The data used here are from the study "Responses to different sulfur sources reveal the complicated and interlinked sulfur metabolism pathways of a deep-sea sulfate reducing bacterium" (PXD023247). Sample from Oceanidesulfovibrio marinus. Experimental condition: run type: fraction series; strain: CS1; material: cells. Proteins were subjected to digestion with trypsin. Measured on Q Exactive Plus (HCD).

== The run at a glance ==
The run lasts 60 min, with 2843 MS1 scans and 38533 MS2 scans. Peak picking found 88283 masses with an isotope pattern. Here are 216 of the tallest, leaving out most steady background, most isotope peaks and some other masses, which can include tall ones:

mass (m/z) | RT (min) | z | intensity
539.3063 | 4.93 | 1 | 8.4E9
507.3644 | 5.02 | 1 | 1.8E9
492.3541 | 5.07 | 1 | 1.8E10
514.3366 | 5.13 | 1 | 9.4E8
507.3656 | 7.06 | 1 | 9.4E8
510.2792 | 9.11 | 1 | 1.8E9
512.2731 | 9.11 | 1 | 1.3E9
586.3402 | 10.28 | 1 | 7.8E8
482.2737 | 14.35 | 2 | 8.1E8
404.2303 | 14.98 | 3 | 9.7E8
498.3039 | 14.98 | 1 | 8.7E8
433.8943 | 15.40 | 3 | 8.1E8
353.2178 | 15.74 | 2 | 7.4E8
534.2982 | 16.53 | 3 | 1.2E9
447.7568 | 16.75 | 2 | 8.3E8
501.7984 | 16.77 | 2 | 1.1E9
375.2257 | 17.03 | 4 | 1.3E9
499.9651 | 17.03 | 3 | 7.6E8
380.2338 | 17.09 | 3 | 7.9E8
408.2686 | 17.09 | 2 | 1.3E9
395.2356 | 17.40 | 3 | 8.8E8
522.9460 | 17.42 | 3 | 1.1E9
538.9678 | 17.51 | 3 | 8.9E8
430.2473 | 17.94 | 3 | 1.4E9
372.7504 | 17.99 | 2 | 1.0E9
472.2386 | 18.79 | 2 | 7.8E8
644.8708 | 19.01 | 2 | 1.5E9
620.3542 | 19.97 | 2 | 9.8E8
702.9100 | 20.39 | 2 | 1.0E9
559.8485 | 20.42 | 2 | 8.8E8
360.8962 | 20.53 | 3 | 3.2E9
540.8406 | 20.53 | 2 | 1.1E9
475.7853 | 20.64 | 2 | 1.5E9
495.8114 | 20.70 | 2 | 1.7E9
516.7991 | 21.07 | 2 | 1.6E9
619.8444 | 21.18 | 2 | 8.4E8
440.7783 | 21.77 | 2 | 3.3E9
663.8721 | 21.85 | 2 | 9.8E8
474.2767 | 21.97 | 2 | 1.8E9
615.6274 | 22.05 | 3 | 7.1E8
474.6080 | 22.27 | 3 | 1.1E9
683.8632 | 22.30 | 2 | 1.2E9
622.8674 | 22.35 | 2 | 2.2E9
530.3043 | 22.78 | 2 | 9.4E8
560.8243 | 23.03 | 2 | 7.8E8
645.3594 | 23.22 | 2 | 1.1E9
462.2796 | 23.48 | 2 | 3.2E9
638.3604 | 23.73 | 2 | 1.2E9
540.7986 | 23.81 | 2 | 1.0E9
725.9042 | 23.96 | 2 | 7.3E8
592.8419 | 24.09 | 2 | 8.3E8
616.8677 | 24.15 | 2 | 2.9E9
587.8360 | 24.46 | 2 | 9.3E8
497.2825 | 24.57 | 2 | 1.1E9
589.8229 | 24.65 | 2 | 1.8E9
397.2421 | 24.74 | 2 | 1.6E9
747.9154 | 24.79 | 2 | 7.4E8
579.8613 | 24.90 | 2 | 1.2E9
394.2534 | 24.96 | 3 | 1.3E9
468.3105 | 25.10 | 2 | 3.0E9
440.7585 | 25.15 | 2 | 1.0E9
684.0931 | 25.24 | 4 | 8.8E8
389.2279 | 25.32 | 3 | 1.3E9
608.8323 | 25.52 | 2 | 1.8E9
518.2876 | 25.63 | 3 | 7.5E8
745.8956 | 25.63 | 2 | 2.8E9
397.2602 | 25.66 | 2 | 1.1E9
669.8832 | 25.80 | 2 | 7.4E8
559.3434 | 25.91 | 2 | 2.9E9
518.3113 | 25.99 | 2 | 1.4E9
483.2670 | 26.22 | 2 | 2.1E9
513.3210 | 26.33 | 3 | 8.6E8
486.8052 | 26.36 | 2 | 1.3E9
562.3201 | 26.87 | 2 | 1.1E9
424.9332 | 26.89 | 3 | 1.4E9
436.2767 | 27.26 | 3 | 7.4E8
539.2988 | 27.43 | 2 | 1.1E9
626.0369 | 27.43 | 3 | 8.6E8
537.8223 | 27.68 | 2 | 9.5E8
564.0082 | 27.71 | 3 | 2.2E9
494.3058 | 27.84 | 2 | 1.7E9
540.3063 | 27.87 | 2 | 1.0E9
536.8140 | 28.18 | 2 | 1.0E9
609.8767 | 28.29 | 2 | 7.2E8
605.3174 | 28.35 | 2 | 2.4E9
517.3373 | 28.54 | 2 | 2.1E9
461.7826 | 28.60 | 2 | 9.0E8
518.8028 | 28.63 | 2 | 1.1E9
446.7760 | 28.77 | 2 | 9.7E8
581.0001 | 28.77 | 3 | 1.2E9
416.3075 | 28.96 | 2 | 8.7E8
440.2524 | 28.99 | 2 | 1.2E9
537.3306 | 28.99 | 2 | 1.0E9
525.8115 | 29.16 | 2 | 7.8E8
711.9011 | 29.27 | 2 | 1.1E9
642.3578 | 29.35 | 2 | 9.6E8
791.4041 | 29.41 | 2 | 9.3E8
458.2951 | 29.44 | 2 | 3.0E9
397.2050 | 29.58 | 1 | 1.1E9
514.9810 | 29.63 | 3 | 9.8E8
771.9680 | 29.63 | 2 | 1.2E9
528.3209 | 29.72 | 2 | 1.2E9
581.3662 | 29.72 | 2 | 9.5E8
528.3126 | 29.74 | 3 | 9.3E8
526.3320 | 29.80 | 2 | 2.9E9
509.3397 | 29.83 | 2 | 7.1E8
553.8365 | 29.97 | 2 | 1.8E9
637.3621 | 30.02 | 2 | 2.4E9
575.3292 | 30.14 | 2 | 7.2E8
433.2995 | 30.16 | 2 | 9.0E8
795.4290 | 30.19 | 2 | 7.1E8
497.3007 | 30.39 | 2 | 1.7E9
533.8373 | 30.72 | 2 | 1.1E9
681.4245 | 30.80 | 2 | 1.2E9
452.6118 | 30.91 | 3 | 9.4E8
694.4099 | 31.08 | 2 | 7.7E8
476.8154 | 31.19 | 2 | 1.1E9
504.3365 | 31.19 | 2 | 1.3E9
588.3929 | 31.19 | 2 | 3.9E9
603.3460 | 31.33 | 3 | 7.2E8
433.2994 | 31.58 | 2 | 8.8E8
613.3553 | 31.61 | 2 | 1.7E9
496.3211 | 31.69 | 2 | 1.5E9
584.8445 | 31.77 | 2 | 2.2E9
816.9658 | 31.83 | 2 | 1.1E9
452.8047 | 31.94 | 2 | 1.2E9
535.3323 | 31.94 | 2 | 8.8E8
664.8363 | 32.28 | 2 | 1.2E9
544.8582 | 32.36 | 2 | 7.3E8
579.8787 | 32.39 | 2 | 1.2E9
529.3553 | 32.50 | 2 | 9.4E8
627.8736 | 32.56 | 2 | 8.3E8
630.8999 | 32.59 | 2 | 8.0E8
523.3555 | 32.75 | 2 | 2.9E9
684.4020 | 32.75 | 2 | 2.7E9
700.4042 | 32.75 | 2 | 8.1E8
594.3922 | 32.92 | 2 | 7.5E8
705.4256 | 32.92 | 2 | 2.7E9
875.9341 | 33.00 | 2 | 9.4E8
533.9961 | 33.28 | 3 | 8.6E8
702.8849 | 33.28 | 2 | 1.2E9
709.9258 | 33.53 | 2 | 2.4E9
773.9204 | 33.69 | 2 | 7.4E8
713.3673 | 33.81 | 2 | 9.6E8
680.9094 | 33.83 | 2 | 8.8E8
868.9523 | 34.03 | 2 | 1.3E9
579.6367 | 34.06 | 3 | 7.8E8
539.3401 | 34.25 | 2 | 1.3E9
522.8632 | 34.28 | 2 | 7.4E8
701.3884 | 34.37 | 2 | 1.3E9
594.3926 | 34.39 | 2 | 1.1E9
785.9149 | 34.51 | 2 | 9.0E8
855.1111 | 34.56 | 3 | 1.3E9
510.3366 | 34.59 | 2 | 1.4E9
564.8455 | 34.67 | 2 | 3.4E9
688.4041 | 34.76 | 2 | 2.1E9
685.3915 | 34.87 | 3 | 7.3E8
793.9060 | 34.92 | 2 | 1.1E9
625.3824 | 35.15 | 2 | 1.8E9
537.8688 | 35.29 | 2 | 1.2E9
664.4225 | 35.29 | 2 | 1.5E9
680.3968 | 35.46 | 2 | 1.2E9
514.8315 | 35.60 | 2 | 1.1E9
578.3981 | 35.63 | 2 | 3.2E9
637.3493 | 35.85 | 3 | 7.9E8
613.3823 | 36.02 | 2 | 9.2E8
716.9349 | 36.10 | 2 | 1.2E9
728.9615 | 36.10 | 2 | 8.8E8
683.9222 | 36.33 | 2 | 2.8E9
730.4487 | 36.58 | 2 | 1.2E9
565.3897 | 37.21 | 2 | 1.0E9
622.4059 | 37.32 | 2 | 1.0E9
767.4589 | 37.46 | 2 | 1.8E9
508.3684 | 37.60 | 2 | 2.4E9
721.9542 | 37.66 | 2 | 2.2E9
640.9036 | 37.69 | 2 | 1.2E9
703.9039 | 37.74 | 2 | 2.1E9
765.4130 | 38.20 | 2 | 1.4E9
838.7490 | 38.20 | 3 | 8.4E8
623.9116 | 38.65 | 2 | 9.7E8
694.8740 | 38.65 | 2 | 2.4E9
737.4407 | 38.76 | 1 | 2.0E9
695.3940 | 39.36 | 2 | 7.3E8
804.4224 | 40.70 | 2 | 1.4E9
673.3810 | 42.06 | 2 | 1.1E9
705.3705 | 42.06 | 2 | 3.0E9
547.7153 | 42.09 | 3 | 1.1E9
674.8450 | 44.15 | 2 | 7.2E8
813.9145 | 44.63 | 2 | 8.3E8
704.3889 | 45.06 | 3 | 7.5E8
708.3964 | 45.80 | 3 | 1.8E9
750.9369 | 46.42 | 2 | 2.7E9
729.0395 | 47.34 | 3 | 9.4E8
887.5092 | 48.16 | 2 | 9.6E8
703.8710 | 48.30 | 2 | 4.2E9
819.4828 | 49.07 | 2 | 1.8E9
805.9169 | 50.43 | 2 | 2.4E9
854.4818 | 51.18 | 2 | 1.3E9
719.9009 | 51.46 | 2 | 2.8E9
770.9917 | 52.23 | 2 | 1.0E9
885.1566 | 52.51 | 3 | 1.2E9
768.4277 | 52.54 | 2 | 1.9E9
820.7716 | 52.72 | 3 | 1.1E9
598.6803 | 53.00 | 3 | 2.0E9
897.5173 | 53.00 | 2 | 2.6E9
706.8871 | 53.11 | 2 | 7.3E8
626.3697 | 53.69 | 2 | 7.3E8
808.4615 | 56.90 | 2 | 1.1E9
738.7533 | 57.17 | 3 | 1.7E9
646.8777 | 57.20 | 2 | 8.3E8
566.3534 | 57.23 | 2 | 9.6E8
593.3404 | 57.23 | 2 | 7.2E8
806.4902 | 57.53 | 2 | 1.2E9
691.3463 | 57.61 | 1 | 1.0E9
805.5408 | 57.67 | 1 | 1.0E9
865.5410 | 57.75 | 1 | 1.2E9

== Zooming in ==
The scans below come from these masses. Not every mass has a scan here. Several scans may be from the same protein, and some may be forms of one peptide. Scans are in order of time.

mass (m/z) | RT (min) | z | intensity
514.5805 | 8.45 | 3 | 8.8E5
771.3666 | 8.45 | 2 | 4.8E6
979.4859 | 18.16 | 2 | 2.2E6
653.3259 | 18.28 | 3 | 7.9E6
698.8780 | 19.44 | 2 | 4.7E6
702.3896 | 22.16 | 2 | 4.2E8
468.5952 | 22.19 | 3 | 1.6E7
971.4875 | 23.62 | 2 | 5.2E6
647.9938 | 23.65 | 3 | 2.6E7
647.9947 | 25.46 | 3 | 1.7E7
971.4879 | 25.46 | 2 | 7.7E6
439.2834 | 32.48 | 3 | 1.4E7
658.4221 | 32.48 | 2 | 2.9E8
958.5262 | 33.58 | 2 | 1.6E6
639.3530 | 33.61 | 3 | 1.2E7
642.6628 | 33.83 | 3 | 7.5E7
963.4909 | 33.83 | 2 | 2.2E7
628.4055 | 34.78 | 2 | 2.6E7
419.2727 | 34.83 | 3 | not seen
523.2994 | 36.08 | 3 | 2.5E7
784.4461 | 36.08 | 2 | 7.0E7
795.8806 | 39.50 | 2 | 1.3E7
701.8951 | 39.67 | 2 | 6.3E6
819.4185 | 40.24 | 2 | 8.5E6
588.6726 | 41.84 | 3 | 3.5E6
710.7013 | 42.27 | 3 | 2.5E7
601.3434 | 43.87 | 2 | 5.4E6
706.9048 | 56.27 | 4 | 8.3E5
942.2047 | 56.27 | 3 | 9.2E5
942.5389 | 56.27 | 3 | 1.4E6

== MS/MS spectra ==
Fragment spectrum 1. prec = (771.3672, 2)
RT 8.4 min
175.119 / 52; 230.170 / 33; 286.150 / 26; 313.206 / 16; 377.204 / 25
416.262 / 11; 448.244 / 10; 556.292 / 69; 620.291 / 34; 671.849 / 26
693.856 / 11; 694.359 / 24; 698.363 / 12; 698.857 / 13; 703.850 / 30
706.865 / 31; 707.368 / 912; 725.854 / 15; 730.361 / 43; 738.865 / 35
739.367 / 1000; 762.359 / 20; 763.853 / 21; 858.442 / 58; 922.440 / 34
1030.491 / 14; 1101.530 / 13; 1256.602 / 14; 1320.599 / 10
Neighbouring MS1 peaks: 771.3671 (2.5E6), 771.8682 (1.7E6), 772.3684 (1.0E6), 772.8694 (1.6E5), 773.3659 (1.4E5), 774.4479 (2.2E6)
Peak labels:
175.119 y1
230.170 tag ion
286.150 y2-17
377.204 b1
416.262 y3
448.244 b2
556.292 b4-64
620.291 b4
739.367 prec-64^2
762.359 prec-18^2
858.442 y8-64
922.440 y8
1030.491 y10-64
1101.530 y11-64
What it could be:
- (+229.16)-M(+15.99)AGDGM(+15.99)NSTIQR (0.90)

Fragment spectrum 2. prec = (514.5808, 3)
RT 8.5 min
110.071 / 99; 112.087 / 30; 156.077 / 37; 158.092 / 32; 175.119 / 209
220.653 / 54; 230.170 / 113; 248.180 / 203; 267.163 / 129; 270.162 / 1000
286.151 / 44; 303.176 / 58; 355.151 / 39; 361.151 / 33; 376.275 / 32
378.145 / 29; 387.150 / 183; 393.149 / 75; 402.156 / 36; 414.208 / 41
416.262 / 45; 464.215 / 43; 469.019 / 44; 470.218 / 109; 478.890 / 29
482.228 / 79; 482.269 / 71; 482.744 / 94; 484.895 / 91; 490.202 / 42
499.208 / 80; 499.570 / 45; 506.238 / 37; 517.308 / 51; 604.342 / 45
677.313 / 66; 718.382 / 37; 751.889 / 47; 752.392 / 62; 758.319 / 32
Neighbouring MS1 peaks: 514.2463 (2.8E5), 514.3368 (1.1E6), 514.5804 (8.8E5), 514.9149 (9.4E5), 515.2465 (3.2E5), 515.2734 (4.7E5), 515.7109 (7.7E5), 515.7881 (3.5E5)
Peak labels:
112.087 imm. R-17
158.092 y1-17
175.119 y1
230.170 tag ion
286.151 y2-17
303.176 y2
416.262 y3
517.308 y4
604.342 y5
677.313 b5
718.382 y6
What it could be:
- (+229.16)-M(+15.99)AGDGM(+15.99)NSTIQR (0.99)

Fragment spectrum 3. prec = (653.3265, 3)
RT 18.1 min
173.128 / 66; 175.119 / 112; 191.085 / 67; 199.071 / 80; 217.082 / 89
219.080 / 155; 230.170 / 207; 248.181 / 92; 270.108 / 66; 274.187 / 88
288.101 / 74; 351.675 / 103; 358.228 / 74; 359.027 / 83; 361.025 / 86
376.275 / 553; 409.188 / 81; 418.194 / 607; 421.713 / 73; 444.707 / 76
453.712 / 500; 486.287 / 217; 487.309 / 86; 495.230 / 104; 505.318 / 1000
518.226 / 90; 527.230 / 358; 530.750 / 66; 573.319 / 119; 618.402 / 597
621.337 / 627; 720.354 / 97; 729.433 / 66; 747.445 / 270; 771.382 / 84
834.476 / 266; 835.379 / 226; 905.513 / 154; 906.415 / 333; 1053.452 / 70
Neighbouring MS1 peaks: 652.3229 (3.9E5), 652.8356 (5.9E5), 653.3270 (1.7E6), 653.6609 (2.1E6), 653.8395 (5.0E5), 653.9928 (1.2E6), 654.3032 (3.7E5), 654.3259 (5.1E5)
Peak labels:
191.085 int(AM(+15.99)-28)
199.071 int(SE-18)
217.082 int(SE)
219.080 int(AM(+15.99))
230.170 tag ion
358.228 b1
376.275 y1
486.287 b2
487.309 y2-18
505.318 y2
573.319 b3
618.402 y3
720.354 b4
729.433 y4-18
747.445 y4
771.382 b5-64
834.476 y5
835.379 b5
905.513 y6
906.415 b6
1053.452 b7
What it could be:
- (+229.16)-QQSM(+15.99)DAM(+15.99)ASEIEK(+229.16) (0.99)

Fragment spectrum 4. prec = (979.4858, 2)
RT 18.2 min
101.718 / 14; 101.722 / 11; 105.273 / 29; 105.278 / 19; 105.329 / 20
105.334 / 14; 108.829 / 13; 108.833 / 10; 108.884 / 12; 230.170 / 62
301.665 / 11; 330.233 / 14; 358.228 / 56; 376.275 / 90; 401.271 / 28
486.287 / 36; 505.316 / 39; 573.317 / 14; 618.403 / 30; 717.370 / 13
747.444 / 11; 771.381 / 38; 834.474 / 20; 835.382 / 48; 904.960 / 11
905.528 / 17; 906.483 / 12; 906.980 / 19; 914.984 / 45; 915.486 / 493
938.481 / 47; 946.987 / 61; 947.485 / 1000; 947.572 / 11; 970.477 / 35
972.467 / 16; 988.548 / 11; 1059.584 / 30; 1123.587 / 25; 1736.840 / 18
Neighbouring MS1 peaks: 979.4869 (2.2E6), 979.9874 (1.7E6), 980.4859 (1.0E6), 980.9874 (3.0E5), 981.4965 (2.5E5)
Same neutral mass as scan 3, in a different charge state and at about the same time. The peaks in common include that scan's b2, b3, b5, y1, y2, y3, y4 and y5.
Peak labels:
230.170 tag ion
330.233 a1
358.228 b1
376.275 y1
486.287 b2
505.316 y2
573.317 b3
618.403 y3
747.444 y4
771.381 b5-64
834.474 y5
835.382 b5
947.485 prec-64^2
970.477 prec-18^2
988.548 y7-64
1059.584 y8-64
1123.587 y8
What it could be:
- (+229.16)-QQSM(+15.99)DAM(+15.99)ASEIEK(+229.16) (0.99)

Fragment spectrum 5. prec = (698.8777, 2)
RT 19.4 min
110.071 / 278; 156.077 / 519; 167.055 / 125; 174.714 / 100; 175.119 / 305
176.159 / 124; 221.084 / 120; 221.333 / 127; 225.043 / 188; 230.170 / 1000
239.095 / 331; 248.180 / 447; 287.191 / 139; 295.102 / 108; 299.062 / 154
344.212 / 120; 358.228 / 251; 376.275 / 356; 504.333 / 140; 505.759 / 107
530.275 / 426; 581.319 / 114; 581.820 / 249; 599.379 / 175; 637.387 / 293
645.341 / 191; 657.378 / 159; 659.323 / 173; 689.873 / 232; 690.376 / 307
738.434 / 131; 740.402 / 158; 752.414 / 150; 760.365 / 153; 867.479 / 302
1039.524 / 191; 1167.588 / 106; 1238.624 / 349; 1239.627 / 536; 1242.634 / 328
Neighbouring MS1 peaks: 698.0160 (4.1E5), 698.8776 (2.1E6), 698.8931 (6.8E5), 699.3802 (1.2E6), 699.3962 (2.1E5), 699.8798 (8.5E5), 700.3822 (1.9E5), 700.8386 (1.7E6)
Peak labels:
230.170 tag ion
287.191 b1
358.228 b2
376.275 y1
504.333 y2
530.275 b4
659.323 b5
689.873 prec-18^2
690.376 prec-18^2+i
738.434 y4
867.479 y5
1039.524 y7
What it could be:
- (+229.16)-GAGDESFQK(+229.16) (0.99)

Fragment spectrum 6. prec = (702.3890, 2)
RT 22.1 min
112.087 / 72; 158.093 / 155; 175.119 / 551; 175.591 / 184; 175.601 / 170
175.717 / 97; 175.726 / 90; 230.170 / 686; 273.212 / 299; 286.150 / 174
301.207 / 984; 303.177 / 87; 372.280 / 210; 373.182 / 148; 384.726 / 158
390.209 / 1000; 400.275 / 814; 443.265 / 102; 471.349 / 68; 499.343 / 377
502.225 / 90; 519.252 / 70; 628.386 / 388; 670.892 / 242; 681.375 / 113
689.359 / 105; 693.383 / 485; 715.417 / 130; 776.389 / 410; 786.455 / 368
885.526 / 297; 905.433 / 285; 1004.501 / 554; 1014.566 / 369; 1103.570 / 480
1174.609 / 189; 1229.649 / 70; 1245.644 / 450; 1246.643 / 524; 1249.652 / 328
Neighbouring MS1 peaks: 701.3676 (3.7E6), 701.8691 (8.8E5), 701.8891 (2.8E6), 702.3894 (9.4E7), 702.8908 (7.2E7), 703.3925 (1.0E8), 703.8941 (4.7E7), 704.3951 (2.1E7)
Peak labels:
112.087 imm. R-17
158.093 y1-17
175.119 y1
230.170 tag ion
273.212 a1
286.150 y3-17
301.207 b1
303.177 y3
372.280 a2
373.182 y4-17
390.209 y4
400.275 b2
471.349 a3
499.343 b3
502.225 y5-17
519.252 y5
628.386 b4
689.359 y7
693.383 prec-18^2
715.417 b5
776.389 y8
786.455 b6
885.526 b7
905.433 y9
1004.501 y10
1014.566 b8
1103.570 y11
1229.649 b11
What it could be:
- (+229.16)-AVVESAVESGAR (0.99)

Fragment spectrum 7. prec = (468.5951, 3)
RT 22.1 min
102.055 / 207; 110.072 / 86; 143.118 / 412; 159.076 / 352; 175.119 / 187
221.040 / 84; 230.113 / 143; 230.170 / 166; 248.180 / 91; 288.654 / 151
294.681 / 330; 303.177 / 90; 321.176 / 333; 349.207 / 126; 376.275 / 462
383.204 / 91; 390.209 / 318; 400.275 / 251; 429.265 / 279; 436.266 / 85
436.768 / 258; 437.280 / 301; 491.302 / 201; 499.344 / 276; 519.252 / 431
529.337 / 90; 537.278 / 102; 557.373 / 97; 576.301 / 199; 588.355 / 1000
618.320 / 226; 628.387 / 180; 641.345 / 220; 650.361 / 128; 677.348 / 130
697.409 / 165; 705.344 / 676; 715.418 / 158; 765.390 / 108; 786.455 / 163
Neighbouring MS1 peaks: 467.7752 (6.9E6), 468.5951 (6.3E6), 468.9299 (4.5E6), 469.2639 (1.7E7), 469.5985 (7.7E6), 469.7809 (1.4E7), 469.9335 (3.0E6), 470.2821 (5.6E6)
The same neutral mass as scan 6, in a different charge state and at about the same time. Shared peaks include that scan's b3, b4, b5, b6, y1, y3, y4 and y5.
Peak labels:
102.055 imm. E
175.119 y1
230.170 tag ion
303.177 y3
390.209 y4
400.275 b2
499.344 b3
519.252 y5
618.320 y6
628.387 b4
697.409 b5-18
715.418 b5
786.455 b6
What it could be:
- (+229.16)-AVVESAVESGAR (0.99)
Likely interfering peptide: (+229.16)-AAGM(+15.99)ELPDK(+229.16), charge 3, m/z 469.26; its peaks: y1 376.275, b3 429.265, y2 491.302, b4 576.301, y3 588.355, b5 705.344

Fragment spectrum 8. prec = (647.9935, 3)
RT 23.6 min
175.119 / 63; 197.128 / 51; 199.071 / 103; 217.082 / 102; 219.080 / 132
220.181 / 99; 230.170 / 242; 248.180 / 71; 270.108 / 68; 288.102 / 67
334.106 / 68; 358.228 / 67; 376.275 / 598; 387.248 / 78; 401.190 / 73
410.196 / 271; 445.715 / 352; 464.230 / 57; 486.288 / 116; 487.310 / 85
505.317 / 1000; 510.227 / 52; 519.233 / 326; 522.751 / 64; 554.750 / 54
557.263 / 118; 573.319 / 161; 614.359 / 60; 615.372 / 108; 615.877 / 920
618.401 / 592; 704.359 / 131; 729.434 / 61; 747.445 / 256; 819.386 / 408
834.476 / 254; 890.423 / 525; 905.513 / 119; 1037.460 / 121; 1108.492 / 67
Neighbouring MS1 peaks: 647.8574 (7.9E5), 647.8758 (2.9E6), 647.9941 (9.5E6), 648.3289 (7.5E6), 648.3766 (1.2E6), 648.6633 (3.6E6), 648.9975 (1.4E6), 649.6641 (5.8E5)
Relative to scan 4, the neutral mass is about 16.00 Da lighter. The peaks in common include that scan's b1, b2, b3, y1, y2, y3, y4 and y5. Moved by the same mass: scan 4's b5 to 819.386.
Peak labels:
199.071 int(SE-18)
217.082 int(SE)
219.080 int(SM)
230.170 tag ion
334.106 int(SMD)
358.228 b1
376.275 y1
486.288 b2
487.310 y2-18
505.317 y2
573.319 b3
618.401 y3
704.359 b4
729.434 y4-18
747.445 y4
819.386 b5
834.476 y5
890.423 b6
905.513 y6
1037.460 b7
1108.492 b8
What it could be:
- (+229.16)-QQSMDAM(+15.99)ASEIEK(+229.16) (0.99)

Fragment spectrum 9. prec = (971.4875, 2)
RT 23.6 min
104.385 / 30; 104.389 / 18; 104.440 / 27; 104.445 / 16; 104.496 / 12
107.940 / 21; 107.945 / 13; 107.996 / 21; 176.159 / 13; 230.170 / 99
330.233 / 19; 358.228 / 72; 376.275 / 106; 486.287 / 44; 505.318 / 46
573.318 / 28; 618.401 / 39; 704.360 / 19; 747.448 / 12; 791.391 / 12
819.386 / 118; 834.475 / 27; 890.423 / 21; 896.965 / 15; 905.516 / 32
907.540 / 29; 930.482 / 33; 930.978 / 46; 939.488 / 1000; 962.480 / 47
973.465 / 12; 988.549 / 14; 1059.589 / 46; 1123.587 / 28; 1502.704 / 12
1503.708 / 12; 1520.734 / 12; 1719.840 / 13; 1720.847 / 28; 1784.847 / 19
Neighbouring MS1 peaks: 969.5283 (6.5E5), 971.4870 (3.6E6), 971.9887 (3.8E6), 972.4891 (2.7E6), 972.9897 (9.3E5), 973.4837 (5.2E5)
Same neutral mass as scan 8, in a different charge state and at about the same time. The peaks in common include that scan's b5, b6, y1, y2, y3, y4, y5 and y6.
Peak labels:
230.170 tag ion
330.233 a1
358.228 b1
376.275 y1
486.287 b2
505.318 y2
573.318 b3
618.401 y3
704.360 b4
747.448 y4
791.391 a5
819.386 b5
834.475 y5
890.423 b6
905.516 y6
939.488 prec-64^2
962.480 prec-18^2
973.465 b7-64
988.549 y7-64
1059.589 y8-64
1123.587 y8
1502.704 b12-64
1503.708 b12-64+i
1520.734 y12-64
What it could be:
- (+229.16)-QQSMDAM(+15.99)ASEIEK(+229.16) (0.99)

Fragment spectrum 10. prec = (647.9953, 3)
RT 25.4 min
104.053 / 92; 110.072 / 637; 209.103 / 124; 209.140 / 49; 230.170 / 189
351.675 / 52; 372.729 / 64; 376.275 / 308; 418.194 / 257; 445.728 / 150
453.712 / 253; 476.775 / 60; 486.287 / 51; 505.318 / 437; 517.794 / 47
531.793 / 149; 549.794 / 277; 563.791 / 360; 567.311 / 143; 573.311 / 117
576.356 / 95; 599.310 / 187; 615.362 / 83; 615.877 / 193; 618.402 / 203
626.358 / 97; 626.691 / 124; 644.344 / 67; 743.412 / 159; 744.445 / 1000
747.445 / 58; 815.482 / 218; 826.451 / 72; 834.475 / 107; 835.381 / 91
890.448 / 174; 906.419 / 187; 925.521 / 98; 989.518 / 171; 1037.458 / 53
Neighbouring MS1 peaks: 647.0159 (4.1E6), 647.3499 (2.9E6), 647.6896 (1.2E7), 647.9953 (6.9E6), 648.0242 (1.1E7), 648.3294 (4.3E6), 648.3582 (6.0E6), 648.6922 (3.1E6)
Same neutral mass as scan 9, in a different charge state, but 2 min later. A modification may sit on another residue here, which would move the fragments between the two sites. Shared peaks include scan 9's b2, y1, y2, y3, y4 and y5.
Peak labels:
104.053 imm. M
230.170 tag ion
376.275 y1
486.287 b2
505.318 y2
618.402 y3
747.445 y4
834.475 y5
835.381 b5
906.419 b6
1037.458 b7
What it could be:
- (+229.16)-QQSM(+15.99)DAMASEIEK(+229.16) (0.99)
Likely interfering peptide: (+229.16)-EVDAVM(+15.99)VHAPAAEK(+229.16), charge 3, m/z 647.69; its peaks: b3 573.311, y3 576.356, b4 644.344, b5 743.412, y5 744.445, y6 815.482, b6 890.448, b7 989.518

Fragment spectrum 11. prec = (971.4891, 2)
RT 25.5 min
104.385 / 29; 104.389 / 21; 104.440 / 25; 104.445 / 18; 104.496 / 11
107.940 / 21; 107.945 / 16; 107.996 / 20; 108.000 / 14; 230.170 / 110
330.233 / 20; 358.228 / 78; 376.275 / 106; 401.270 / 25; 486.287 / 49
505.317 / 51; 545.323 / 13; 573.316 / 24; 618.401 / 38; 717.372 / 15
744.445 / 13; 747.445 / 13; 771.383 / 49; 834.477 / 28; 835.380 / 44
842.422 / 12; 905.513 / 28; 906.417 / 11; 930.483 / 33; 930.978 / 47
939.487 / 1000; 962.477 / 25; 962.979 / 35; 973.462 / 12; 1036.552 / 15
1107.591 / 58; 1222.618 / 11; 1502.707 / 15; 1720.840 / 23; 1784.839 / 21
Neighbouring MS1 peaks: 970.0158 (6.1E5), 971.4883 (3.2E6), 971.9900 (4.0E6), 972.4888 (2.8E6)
The same neutral mass as scan 10, at another charge and at about the same time. The peaks in common include that scan's b2, b5, b6, y1, y2, y3, y4 and y5.
Peak labels:
230.170 tag ion
330.233 a1
358.228 b1
376.275 y1
486.287 b2
505.317 y2
545.323 a3
573.316 b3
618.401 y3
747.445 y4
771.383 b5-64
834.477 y5
835.380 b5
842.422 b6-64
905.513 y6
906.417 b6
939.487 prec-64^2
962.477 prec-18^2
962.979 prec-17^2
973.462 b7-64
1036.552 y7
1107.591 y8
1222.618 y9
1502.707 b12-64
What it could be:
- (+229.16)-QQSM(+15.99)DAMASEIEK(+229.16) (0.99)

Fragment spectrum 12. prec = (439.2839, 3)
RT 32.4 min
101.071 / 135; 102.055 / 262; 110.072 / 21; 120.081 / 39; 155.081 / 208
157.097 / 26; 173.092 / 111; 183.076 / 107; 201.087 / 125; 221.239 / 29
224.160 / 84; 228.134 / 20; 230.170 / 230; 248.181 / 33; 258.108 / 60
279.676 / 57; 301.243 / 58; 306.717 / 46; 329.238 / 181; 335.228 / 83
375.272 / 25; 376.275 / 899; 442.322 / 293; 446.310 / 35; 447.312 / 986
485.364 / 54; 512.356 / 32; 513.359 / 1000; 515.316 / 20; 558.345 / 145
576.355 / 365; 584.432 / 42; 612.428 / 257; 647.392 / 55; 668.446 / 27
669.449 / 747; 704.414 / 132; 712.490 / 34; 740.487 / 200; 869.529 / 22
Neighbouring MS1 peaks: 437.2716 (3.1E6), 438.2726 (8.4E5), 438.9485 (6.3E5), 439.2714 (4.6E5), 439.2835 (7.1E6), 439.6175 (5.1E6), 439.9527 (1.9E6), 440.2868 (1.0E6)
Peak labels:
102.055 imm. E
157.097 int(VG)
173.092 int(AE-28)
183.076 int(AE-18)
201.087 int(AE)
224.160 y2^2
228.134 int(AVG)
230.170 tag ion
258.108 int(GAE)
279.676 y3-18^2
301.243 a1
329.238 b1
376.275 y1
442.322 b2
447.312 y2
485.364 a3
513.359 b3
558.345 y3-18
576.355 y3
584.432 a4
612.428 b4
647.392 y4
669.449 b5
704.414 y5
712.490 a6
740.487 b6
869.529 b7
What it could be:
- (+229.16)-VLAVGAEAK(+229.16) (0.99)

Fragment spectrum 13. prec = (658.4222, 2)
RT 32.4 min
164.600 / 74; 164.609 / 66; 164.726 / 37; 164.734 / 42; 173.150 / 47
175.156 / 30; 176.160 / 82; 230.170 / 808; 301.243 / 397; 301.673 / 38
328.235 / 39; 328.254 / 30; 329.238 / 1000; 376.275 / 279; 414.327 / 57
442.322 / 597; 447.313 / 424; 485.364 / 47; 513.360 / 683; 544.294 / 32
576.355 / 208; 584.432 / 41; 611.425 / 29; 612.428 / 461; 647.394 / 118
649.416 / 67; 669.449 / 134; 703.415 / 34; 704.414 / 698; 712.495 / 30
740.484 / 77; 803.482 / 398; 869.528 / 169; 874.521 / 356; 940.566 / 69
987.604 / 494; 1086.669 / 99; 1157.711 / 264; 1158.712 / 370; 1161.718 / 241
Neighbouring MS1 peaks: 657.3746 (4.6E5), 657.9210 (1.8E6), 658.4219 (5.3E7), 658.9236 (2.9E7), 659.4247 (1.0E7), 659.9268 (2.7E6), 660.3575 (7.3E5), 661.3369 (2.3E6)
The same neutral mass as scan 12, at another charge and at about the same time. The peaks in common include scan 12's b5, b6, b7, y1, y2, y3, y4 and y5.
Peak labels:
230.170 tag ion
301.243 a1
329.238 b1
376.275 y1
414.327 a2
442.322 b2
447.313 y2
485.364 a3
513.360 b3
576.355 y3
584.432 a4
612.428 b4
647.394 y4
649.416 prec-18^2
669.449 b5
704.414 y5
712.495 a6
740.484 b6
803.482 y6
869.528 b7
874.521 y7
940.566 b8
987.604 y8
What it could be:
- (+229.16)-VLAVGAEAK(+229.16) (0.99)

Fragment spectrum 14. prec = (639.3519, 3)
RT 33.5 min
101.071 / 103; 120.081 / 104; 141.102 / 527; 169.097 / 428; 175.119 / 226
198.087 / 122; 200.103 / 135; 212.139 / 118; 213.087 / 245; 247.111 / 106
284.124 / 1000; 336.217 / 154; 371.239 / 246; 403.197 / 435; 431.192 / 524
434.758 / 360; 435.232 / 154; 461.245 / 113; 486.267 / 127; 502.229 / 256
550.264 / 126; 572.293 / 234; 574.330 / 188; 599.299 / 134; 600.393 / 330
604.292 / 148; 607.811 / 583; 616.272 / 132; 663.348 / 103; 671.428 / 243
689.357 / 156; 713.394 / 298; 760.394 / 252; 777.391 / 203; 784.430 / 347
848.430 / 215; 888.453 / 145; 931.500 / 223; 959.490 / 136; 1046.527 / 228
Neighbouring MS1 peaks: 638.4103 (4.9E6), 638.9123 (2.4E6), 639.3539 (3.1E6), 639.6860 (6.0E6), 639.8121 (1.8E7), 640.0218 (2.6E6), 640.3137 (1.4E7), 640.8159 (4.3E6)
Peak labels:
101.071 imm. Q
175.119 y1
461.245 y4
574.330 y5
600.393 b4
671.428 b5
689.357 y6
760.394 y7
888.453 y8
959.490 y9
What it could be:
- (+229.16)-IVSAAQSAAQADLSQAR (0.99)

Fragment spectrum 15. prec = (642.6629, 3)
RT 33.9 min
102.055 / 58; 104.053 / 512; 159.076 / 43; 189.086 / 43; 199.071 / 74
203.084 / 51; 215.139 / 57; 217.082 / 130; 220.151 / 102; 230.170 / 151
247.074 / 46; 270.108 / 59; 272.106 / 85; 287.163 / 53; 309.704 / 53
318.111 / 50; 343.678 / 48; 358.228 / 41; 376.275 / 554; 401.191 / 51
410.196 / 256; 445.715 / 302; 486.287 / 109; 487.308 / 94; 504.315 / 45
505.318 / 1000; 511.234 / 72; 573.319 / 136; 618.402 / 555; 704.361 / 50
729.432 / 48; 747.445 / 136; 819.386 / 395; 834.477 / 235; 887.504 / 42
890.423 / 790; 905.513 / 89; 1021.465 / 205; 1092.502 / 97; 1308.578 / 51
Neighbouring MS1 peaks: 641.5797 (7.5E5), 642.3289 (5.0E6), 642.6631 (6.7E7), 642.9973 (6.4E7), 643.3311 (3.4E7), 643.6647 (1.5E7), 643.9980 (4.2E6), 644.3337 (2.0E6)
Against scan 8, the neutral mass is about 15.99 Da lighter. Recurring here: that scan's b5, b6, y1, y2, y3, y4, y5 and y6. Shifted by that mass: scan 8's b7 to 1021.465, b8 to 1092.502.
Peak labels:
102.055 imm. E
104.053 imm. M
159.076 int(AS)
189.086 int(SE-28)
199.071 int(SE-18)
203.084 int(AM)
217.082 int(SE)
230.170 tag ion
247.074 int(MD)
309.704 y3^2
318.111 int(MDA)
358.228 b1
376.275 y1
486.287 b2
487.308 y2-18
505.318 y2
573.319 b3
618.402 y3
704.361 b4
729.432 y4-18
747.445 y4
819.386 b5
834.477 y5
887.504 y6-18
890.423 b6
905.513 y6
1021.465 b7
1092.502 b8
1308.578 b10
What it could be:
- (+229.16)-QQSMDAMASEIEK(+229.16) (0.99)

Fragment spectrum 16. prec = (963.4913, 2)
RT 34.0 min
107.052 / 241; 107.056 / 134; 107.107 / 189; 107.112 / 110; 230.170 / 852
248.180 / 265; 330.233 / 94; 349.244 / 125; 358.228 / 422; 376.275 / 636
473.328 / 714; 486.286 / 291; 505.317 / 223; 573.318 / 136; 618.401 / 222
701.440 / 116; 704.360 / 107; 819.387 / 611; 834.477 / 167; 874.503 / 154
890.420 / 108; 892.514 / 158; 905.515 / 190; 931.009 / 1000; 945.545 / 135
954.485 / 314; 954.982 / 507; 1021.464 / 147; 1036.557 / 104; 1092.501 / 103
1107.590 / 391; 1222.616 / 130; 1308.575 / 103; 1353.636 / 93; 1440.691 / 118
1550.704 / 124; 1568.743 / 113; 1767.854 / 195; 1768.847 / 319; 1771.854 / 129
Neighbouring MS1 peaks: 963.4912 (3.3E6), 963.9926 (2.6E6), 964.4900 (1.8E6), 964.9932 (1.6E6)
The same neutral mass as scan 15, in a different charge state and at about the same time. Recurring here: scan 15's b7, b8, b10, y1, y2, y3, y5 and y6.
Peak labels:
230.170 tag ion
330.233 a1
358.228 b1
376.275 y1
486.286 b2
505.317 y2
573.318 b3
618.401 y3
704.360 b4
819.387 b5
834.477 y5
890.420 b6
905.515 y6
954.485 prec-18^2
954.982 prec-17^2
1021.464 b7
1036.557 y7
1092.501 b8
1107.590 y8
1222.616 y9
1308.575 b10
1440.691 y11
1550.704 b12
1568.743 y12
What it could be:
- (+229.16)-QQSMDAMASEIEK(+229.16) (0.99)

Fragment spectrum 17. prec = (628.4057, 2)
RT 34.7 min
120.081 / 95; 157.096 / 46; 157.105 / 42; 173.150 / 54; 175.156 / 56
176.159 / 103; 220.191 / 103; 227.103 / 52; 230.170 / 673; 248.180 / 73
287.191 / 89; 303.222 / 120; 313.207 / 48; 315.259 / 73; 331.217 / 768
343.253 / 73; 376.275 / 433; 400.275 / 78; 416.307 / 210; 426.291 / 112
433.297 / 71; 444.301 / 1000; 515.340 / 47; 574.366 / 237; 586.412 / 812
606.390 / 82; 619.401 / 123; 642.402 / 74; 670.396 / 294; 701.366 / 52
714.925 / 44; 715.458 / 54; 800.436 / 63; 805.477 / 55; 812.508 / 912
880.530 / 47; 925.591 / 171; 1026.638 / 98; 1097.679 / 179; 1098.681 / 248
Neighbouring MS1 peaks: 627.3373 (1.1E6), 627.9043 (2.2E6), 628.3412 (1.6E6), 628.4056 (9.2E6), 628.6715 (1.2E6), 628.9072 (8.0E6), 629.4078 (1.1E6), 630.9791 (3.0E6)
Peak labels:
227.103 int(PE)
230.170 tag ion
303.222 a1
331.217 b1
376.275 y1
416.307 a2
426.291 b2-18
444.301 b2
586.412 y3
619.401 prec-18^2
642.402 a4
670.396 b4
715.458 y4
812.508 y5
880.530 b6
925.591 y6
What it could be:
- (+229.16)-TLPEPLK(+229.16) (0.98)

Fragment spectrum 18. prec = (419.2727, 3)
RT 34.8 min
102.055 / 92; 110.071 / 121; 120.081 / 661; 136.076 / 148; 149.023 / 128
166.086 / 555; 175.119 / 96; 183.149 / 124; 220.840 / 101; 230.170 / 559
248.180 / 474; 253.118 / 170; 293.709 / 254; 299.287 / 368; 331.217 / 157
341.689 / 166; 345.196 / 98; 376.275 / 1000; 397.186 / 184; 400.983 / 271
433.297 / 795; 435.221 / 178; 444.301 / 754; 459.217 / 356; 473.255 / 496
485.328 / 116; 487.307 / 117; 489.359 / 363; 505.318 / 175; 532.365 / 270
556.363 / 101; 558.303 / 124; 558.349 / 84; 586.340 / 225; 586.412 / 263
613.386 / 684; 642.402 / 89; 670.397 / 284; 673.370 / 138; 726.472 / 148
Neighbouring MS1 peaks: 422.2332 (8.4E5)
The same neutral mass as scan 17, at another charge and at about the same time. The peaks in common include scan 17's b1, b2, b4, y1 and y3.
Peak labels:
102.055 imm. E
230.170 tag ion
293.709 y3^2
331.217 b1
376.275 y1
444.301 b2
489.359 y2
586.412 y3
642.402 a4
670.397 b4
What it could be:
- (+229.16)-TLPEPLK(+229.16) (0.98)

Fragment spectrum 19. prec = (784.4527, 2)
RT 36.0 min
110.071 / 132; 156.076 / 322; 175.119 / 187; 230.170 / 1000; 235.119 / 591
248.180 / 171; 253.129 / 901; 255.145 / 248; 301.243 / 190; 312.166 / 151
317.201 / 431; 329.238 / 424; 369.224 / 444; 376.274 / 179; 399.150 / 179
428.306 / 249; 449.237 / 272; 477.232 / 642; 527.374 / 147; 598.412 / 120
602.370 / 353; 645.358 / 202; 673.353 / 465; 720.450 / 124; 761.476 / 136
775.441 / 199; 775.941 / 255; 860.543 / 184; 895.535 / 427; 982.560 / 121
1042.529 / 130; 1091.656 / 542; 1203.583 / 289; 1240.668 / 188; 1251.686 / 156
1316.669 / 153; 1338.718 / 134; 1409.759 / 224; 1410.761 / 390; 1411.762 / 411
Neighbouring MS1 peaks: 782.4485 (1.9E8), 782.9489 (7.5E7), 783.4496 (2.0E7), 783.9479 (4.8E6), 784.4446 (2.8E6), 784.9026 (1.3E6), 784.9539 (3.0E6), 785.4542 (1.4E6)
Peak labels:
175.119 y1
230.170 tag ion
255.145 y2-17
312.166 y3-17
317.201 b1
449.237 a2
477.232 b2
645.358 a4
673.353 b4
775.441 prec-18^2
775.941 prec-18^2+i
895.535 y9
982.560 b7
1091.656 y11
1251.686 y12
What it could be:
- (+229.16)-SC(+57.02)PVPVLVTGGPR (0.90)

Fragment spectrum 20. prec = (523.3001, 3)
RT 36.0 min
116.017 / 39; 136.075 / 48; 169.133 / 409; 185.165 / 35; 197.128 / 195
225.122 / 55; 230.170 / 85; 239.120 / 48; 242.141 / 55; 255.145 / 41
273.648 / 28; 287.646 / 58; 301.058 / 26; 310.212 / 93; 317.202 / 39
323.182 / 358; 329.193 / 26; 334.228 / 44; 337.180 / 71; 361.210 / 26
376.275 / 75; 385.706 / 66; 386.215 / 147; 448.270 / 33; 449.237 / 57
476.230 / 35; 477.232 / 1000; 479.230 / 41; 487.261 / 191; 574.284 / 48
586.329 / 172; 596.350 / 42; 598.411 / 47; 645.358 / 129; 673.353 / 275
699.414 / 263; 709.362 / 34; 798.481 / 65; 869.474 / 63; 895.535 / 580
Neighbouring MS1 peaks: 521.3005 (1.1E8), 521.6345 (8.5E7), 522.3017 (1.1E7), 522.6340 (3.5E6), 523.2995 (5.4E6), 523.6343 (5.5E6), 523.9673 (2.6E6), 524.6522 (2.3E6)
The same neutral mass as scan 19, at another charge and at about the same time. Recurring here: scan 19's b1, b2, b4 and y9.
Peak labels:
169.133 int(PV-28)
197.128 int(PV)
230.170 tag ion
255.145 y2-17
310.212 int(PVL)
317.202 b1
329.193 y3
386.215 y4
448.270 y9^2
449.237 a2
477.232 b2
487.261 y5
574.284 b3
586.329 y6
645.358 a4
673.353 b4
699.414 y7
798.481 y8
869.474 b6
895.535 y9
What it could be:
- (+229.16)-SC(+57.02)PVPVLVTGGPR (0.99)

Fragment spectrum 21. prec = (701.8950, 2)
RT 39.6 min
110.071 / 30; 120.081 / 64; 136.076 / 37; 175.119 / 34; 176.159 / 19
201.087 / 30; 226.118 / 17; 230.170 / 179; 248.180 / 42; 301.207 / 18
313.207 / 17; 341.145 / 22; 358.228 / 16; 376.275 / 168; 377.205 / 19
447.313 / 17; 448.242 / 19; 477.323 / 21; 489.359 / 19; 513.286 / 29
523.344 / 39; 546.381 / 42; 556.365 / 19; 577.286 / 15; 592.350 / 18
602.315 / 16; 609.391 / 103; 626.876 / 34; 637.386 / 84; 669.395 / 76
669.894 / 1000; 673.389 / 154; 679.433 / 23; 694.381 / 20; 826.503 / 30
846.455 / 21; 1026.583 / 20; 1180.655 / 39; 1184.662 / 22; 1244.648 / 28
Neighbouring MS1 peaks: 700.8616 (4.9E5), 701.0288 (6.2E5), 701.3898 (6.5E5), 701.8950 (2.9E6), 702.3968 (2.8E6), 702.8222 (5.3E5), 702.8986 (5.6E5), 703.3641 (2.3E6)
Peak labels:
120.081 imm. F
230.170 tag ion
376.275 y1
377.205 b1
448.242 b2
513.286 b3-64
523.344 y2
577.286 b3
669.894 prec-64^2
679.433 y4
826.503 y5
1026.583 y7
What it could be:
- (+229.16)-M(+15.99)AEFGVFK(+229.16) (0.99)

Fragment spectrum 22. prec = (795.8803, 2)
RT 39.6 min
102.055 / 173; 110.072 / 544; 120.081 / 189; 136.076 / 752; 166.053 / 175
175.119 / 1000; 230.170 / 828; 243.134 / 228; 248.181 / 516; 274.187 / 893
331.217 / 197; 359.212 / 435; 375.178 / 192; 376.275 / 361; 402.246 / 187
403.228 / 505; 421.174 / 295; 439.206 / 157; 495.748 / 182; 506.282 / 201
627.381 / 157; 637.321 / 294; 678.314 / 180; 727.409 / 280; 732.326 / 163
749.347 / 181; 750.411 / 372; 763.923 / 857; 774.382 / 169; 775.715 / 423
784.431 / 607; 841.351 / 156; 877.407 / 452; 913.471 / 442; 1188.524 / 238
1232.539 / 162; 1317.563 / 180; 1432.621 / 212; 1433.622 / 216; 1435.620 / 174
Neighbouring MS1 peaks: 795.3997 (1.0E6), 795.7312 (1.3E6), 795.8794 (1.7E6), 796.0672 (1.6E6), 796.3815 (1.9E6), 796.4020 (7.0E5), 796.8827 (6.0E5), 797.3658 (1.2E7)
Peak labels:
102.055 imm. E
120.081 imm. F
136.076 imm. Y
175.119 y1
230.170 tag ion
274.187 y2
331.217 a1
359.212 b1
403.228 y3
421.174 y6^2
506.282 b2
637.321 b3
750.411 b4
841.351 y6
913.471 b5
1188.524 b7
1232.539 y9
1317.563 b8
What it could be:
- (+229.16)-EFMIYC(+57.02)DEVR (0.99)

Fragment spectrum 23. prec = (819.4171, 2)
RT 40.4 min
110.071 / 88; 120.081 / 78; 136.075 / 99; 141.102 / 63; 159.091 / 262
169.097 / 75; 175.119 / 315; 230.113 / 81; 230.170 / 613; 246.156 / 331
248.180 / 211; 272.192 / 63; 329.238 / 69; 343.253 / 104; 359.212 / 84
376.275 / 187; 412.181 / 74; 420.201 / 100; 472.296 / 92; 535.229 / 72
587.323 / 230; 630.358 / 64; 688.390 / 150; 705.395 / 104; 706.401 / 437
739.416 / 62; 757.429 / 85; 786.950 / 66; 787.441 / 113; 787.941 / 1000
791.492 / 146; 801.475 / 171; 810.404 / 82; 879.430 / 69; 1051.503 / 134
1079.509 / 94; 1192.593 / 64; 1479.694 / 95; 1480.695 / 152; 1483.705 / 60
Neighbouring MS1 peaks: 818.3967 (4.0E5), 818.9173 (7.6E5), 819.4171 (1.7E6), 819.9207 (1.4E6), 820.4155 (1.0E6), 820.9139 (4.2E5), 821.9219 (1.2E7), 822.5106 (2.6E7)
Peak labels:
136.075 imm. Y
175.119 y1
230.170 tag ion
246.156 y2
343.253 b1
472.296 b2
587.323 b3
630.358 y6
810.404 prec-18^2
879.430 b5
1051.503 y9
1079.509 b7
1192.593 b8
What it could be:
- (+229.16)-LEDYEEALAEAR (0.99)

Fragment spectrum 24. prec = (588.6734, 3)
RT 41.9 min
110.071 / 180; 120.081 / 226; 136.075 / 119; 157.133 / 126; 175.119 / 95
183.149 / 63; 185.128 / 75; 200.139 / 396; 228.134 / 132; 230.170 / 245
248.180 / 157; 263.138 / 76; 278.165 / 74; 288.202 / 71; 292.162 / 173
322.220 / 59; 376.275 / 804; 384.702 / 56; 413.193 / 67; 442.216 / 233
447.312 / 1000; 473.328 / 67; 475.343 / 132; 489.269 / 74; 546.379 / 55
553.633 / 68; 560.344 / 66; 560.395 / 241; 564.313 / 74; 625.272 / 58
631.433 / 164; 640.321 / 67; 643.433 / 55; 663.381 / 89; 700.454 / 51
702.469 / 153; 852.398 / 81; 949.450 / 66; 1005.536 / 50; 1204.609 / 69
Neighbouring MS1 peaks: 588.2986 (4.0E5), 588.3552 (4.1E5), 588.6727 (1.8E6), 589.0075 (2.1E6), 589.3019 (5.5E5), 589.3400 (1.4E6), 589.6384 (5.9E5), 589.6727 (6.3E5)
Peak labels:
110.071 imm. H
120.081 imm. F
157.133 int(IA-28)
185.128 int(IA)
200.139 a2
228.134 b2
230.170 tag ion
376.275 y1
413.193 int(FQH)
447.312 y2
560.395 y3
631.433 y4
640.321 b5
702.469 y5
852.398 b7
949.450 b8
1204.609 b11
What it could be:
- NIFQHPDPIAALAK(+229.16) (0.99)

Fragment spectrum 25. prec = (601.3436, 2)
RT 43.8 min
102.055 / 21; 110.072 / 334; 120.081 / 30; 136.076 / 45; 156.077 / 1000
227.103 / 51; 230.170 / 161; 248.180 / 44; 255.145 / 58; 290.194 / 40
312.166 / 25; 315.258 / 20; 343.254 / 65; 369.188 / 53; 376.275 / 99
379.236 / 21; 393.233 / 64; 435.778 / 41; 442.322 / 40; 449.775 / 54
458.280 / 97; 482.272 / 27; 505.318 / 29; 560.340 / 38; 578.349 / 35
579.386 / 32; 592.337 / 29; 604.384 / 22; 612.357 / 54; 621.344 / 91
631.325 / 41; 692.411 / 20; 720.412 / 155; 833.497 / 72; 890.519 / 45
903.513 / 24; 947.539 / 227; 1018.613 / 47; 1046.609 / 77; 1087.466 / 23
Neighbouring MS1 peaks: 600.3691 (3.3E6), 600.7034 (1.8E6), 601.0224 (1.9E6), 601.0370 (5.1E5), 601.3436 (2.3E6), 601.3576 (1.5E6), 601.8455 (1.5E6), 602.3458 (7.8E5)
Peak labels:
110.072 imm. H
136.076 imm. Y
156.077 y1
230.170 tag ion
255.145 y2
312.166 y3
315.258 a1
343.254 b1
369.188 y4
458.280 b2
482.272 y5
592.337 prec-18^2
621.344 b3
720.412 b4
833.497 b5
890.519 b6
947.539 b7
1018.613 a8
1046.609 b8
What it could be:
- (+229.16)-LDYVLGGVH (0.99)

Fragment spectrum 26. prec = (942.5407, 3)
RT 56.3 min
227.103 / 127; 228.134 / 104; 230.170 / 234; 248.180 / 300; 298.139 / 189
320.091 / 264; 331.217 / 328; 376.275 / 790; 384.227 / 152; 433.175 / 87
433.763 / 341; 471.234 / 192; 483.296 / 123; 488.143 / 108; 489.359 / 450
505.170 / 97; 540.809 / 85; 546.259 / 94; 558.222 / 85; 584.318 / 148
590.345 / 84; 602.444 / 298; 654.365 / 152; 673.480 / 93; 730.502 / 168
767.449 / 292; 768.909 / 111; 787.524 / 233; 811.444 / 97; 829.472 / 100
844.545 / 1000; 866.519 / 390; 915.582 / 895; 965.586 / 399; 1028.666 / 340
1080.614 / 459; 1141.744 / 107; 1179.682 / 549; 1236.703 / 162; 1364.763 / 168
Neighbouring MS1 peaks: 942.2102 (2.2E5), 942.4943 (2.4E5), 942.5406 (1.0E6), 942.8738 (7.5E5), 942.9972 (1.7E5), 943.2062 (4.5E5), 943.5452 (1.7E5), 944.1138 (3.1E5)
Peak labels:
227.103 int(PE)
230.170 tag ion
320.091 int(N(+0.98)GM(+15.99))
331.217 b1
376.275 y1
433.175 int(N(+0.98)GM(+15.99)L)
489.359 y2
602.444 y3
654.365 b4
673.480 y4
730.502 y5
767.449 b5
787.524 y6
844.545 y7
866.519 b6
915.582 y8
965.586 b7
1028.666 y9
1080.614 b8
1141.744 y10
1179.682 b9
1236.703 b10
1364.763 b11
What it could be:
- (+229.16)-TPPELVVDVGQN(+0.98)GM(+15.99)LLAGGGALLK(+229.16) picked at isotope +1 (0.75)
- (+229.16)-TPPELVVDVGQNGM(+15.99)LLAGGGALLK(+229.16) picked at isotope +2 (0.15)

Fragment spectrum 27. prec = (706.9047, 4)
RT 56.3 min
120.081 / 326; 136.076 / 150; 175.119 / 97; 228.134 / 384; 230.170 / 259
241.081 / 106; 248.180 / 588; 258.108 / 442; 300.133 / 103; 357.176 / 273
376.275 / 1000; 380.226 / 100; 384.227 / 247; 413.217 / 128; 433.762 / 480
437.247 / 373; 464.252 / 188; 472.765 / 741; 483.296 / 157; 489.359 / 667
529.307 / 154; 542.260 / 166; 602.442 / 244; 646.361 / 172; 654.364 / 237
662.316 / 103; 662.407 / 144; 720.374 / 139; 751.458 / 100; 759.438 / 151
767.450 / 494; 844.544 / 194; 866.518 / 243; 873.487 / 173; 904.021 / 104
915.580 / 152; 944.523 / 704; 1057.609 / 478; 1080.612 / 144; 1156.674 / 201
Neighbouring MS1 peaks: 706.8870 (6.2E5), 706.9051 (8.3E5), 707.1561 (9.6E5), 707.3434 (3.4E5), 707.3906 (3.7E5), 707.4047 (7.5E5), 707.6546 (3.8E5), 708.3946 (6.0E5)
Peak labels:
230.170 tag ion
376.275 y1
489.359 y2
602.442 y3
654.364 b4
767.450 b5
844.544 y7
866.518 b6
915.580 y8
1080.612 b8
What it could be:
- (+229.16)-TPPELVVDVGQN(+0.98)GM(+15.99)LLAGGGALLK(+229.16) (0.85)

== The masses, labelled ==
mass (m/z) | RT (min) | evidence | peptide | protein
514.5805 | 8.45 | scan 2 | (+229.16)-M(+15.99)AGDGM(+15.99)NSTIQR | mreB
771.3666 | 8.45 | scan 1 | (+229.16)-M(+15.99)AGDGM(+15.99)NSTIQR | mreB
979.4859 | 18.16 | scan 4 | (+229.16)-QQSM(+15.99)DAM(+15.99)ASEIEK(+229.16) | atpF
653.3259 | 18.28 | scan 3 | (+229.16)-QQSM(+15.99)DAM(+15.99)ASEIEK(+229.16) | atpF
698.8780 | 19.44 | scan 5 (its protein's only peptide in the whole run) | (+229.16)-GAGDESFQK(+229.16) | thpR (rests on one peptide)
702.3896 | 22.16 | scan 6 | (+229.16)-AVVESAVESGAR | mreB
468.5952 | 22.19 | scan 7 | (+229.16)-AVVESAVESGAR | mreB
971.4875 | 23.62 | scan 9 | (+229.16)-QQSMDAM(+15.99)ASEIEK(+229.16) | atpF
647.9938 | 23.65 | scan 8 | (+229.16)-QQSMDAM(+15.99)ASEIEK(+229.16) | atpF
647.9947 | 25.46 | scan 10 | (+229.16)-QQSM(+15.99)DAMASEIEK(+229.16) | atpF
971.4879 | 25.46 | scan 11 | (+229.16)-QQSM(+15.99)DAMASEIEK(+229.16) | atpF
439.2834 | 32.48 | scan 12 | (+229.16)-VLAVGAEAK(+229.16) | mreB
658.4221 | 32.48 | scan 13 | (+229.16)-VLAVGAEAK(+229.16) | mreB
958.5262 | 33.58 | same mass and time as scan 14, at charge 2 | (+229.16)-IVSAAQSAAQADLSQAR | atpF
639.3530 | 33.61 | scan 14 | (+229.16)-IVSAAQSAAQADLSQAR | atpF
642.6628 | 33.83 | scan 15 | (+229.16)-QQSMDAMASEIEK(+229.16) | atpF
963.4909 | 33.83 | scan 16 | (+229.16)-QQSMDAMASEIEK(+229.16) | atpF
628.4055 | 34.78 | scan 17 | (+229.16)-TLPEPLK(+229.16) | mreB
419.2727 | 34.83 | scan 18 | (+229.16)-TLPEPLK(+229.16) | mreB
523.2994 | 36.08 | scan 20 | (+229.16)-SC(+57.02)PVPVLVTGGPR | Fructose-bisphosphate aldolase (A0ABX6NHT3)
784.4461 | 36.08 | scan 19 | (+229.16)-SC(+57.02)PVPVLVTGGPR | Fructose-bisphosphate aldolase (A0ABX6NHT3)
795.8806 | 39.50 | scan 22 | (+229.16)-EFMIYC(+57.02)DEVR | Histidinol-phosphatase (A0A6P1ZL30)
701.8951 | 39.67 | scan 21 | (+229.16)-M(+15.99)AEFGVFK(+229.16) | Histidinol-phosphatase (A0A6P1ZL30)
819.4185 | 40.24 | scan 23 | (+229.16)-LEDYEEALAEAR | atpF
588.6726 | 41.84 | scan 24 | NIFQHPDPIAALAK(+229.16) | Fructose-bisphosphate aldolase (A0ABX6NHT3)
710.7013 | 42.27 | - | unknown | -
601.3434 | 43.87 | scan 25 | (+229.16)-LDYVLGGVH | Histidinol-phosphatase (A0A6P1ZL30)
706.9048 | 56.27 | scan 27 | (+229.16)-TPPELVVDVGQN(+0.98)GM(+15.99)LLAGGGALLK(+229.16) | mreB
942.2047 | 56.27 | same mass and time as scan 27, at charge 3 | (+229.16)-TPPELVVDVGQN(+0.98)GM(+15.99)LLAGGGALLK(+229.16) | mreB
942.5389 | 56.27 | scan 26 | (+229.16)-TPPELVVDVGQN(+0.98)GM(+15.99)LLAGGGALLK(+229.16) picked at isotope +1 (uncertain) | mreB

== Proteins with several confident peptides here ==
- Scans 1, 2, 6, 7, 12, 13, 17, 18, 26 and 27: 5 peptides of Cell shape-determining protein MreB (mreB, A0A6P1ZIH9). These scans cover residues 49-57, 121-132, 185-196, 223-229 and 274-297 of its 341 residues.
- Scans 3, 4, 8, 9, 10, 11, 14, 15, 16 and 23: 3 peptides of ATP synthase subunit b (atpF, A0A6P1ZK33). These scans cover residues 38-50, 59-70 and 91-107 of its 138 residues.
- Scans 19, 20 and 24: 2 peptides of Fructose-bisphosphate aldolase (E8L03_15230, A0ABX6NHT3). These scans cover residues 192-204 and 231-244 of its 253 residues.
- Scans 21, 22 and 25: 3 peptides of Histidinol-phosphatase (DQK91_00845, A0A6P1ZL30). These scans cover residues 80-89, 126-134 and 170-177 of its 295 residues.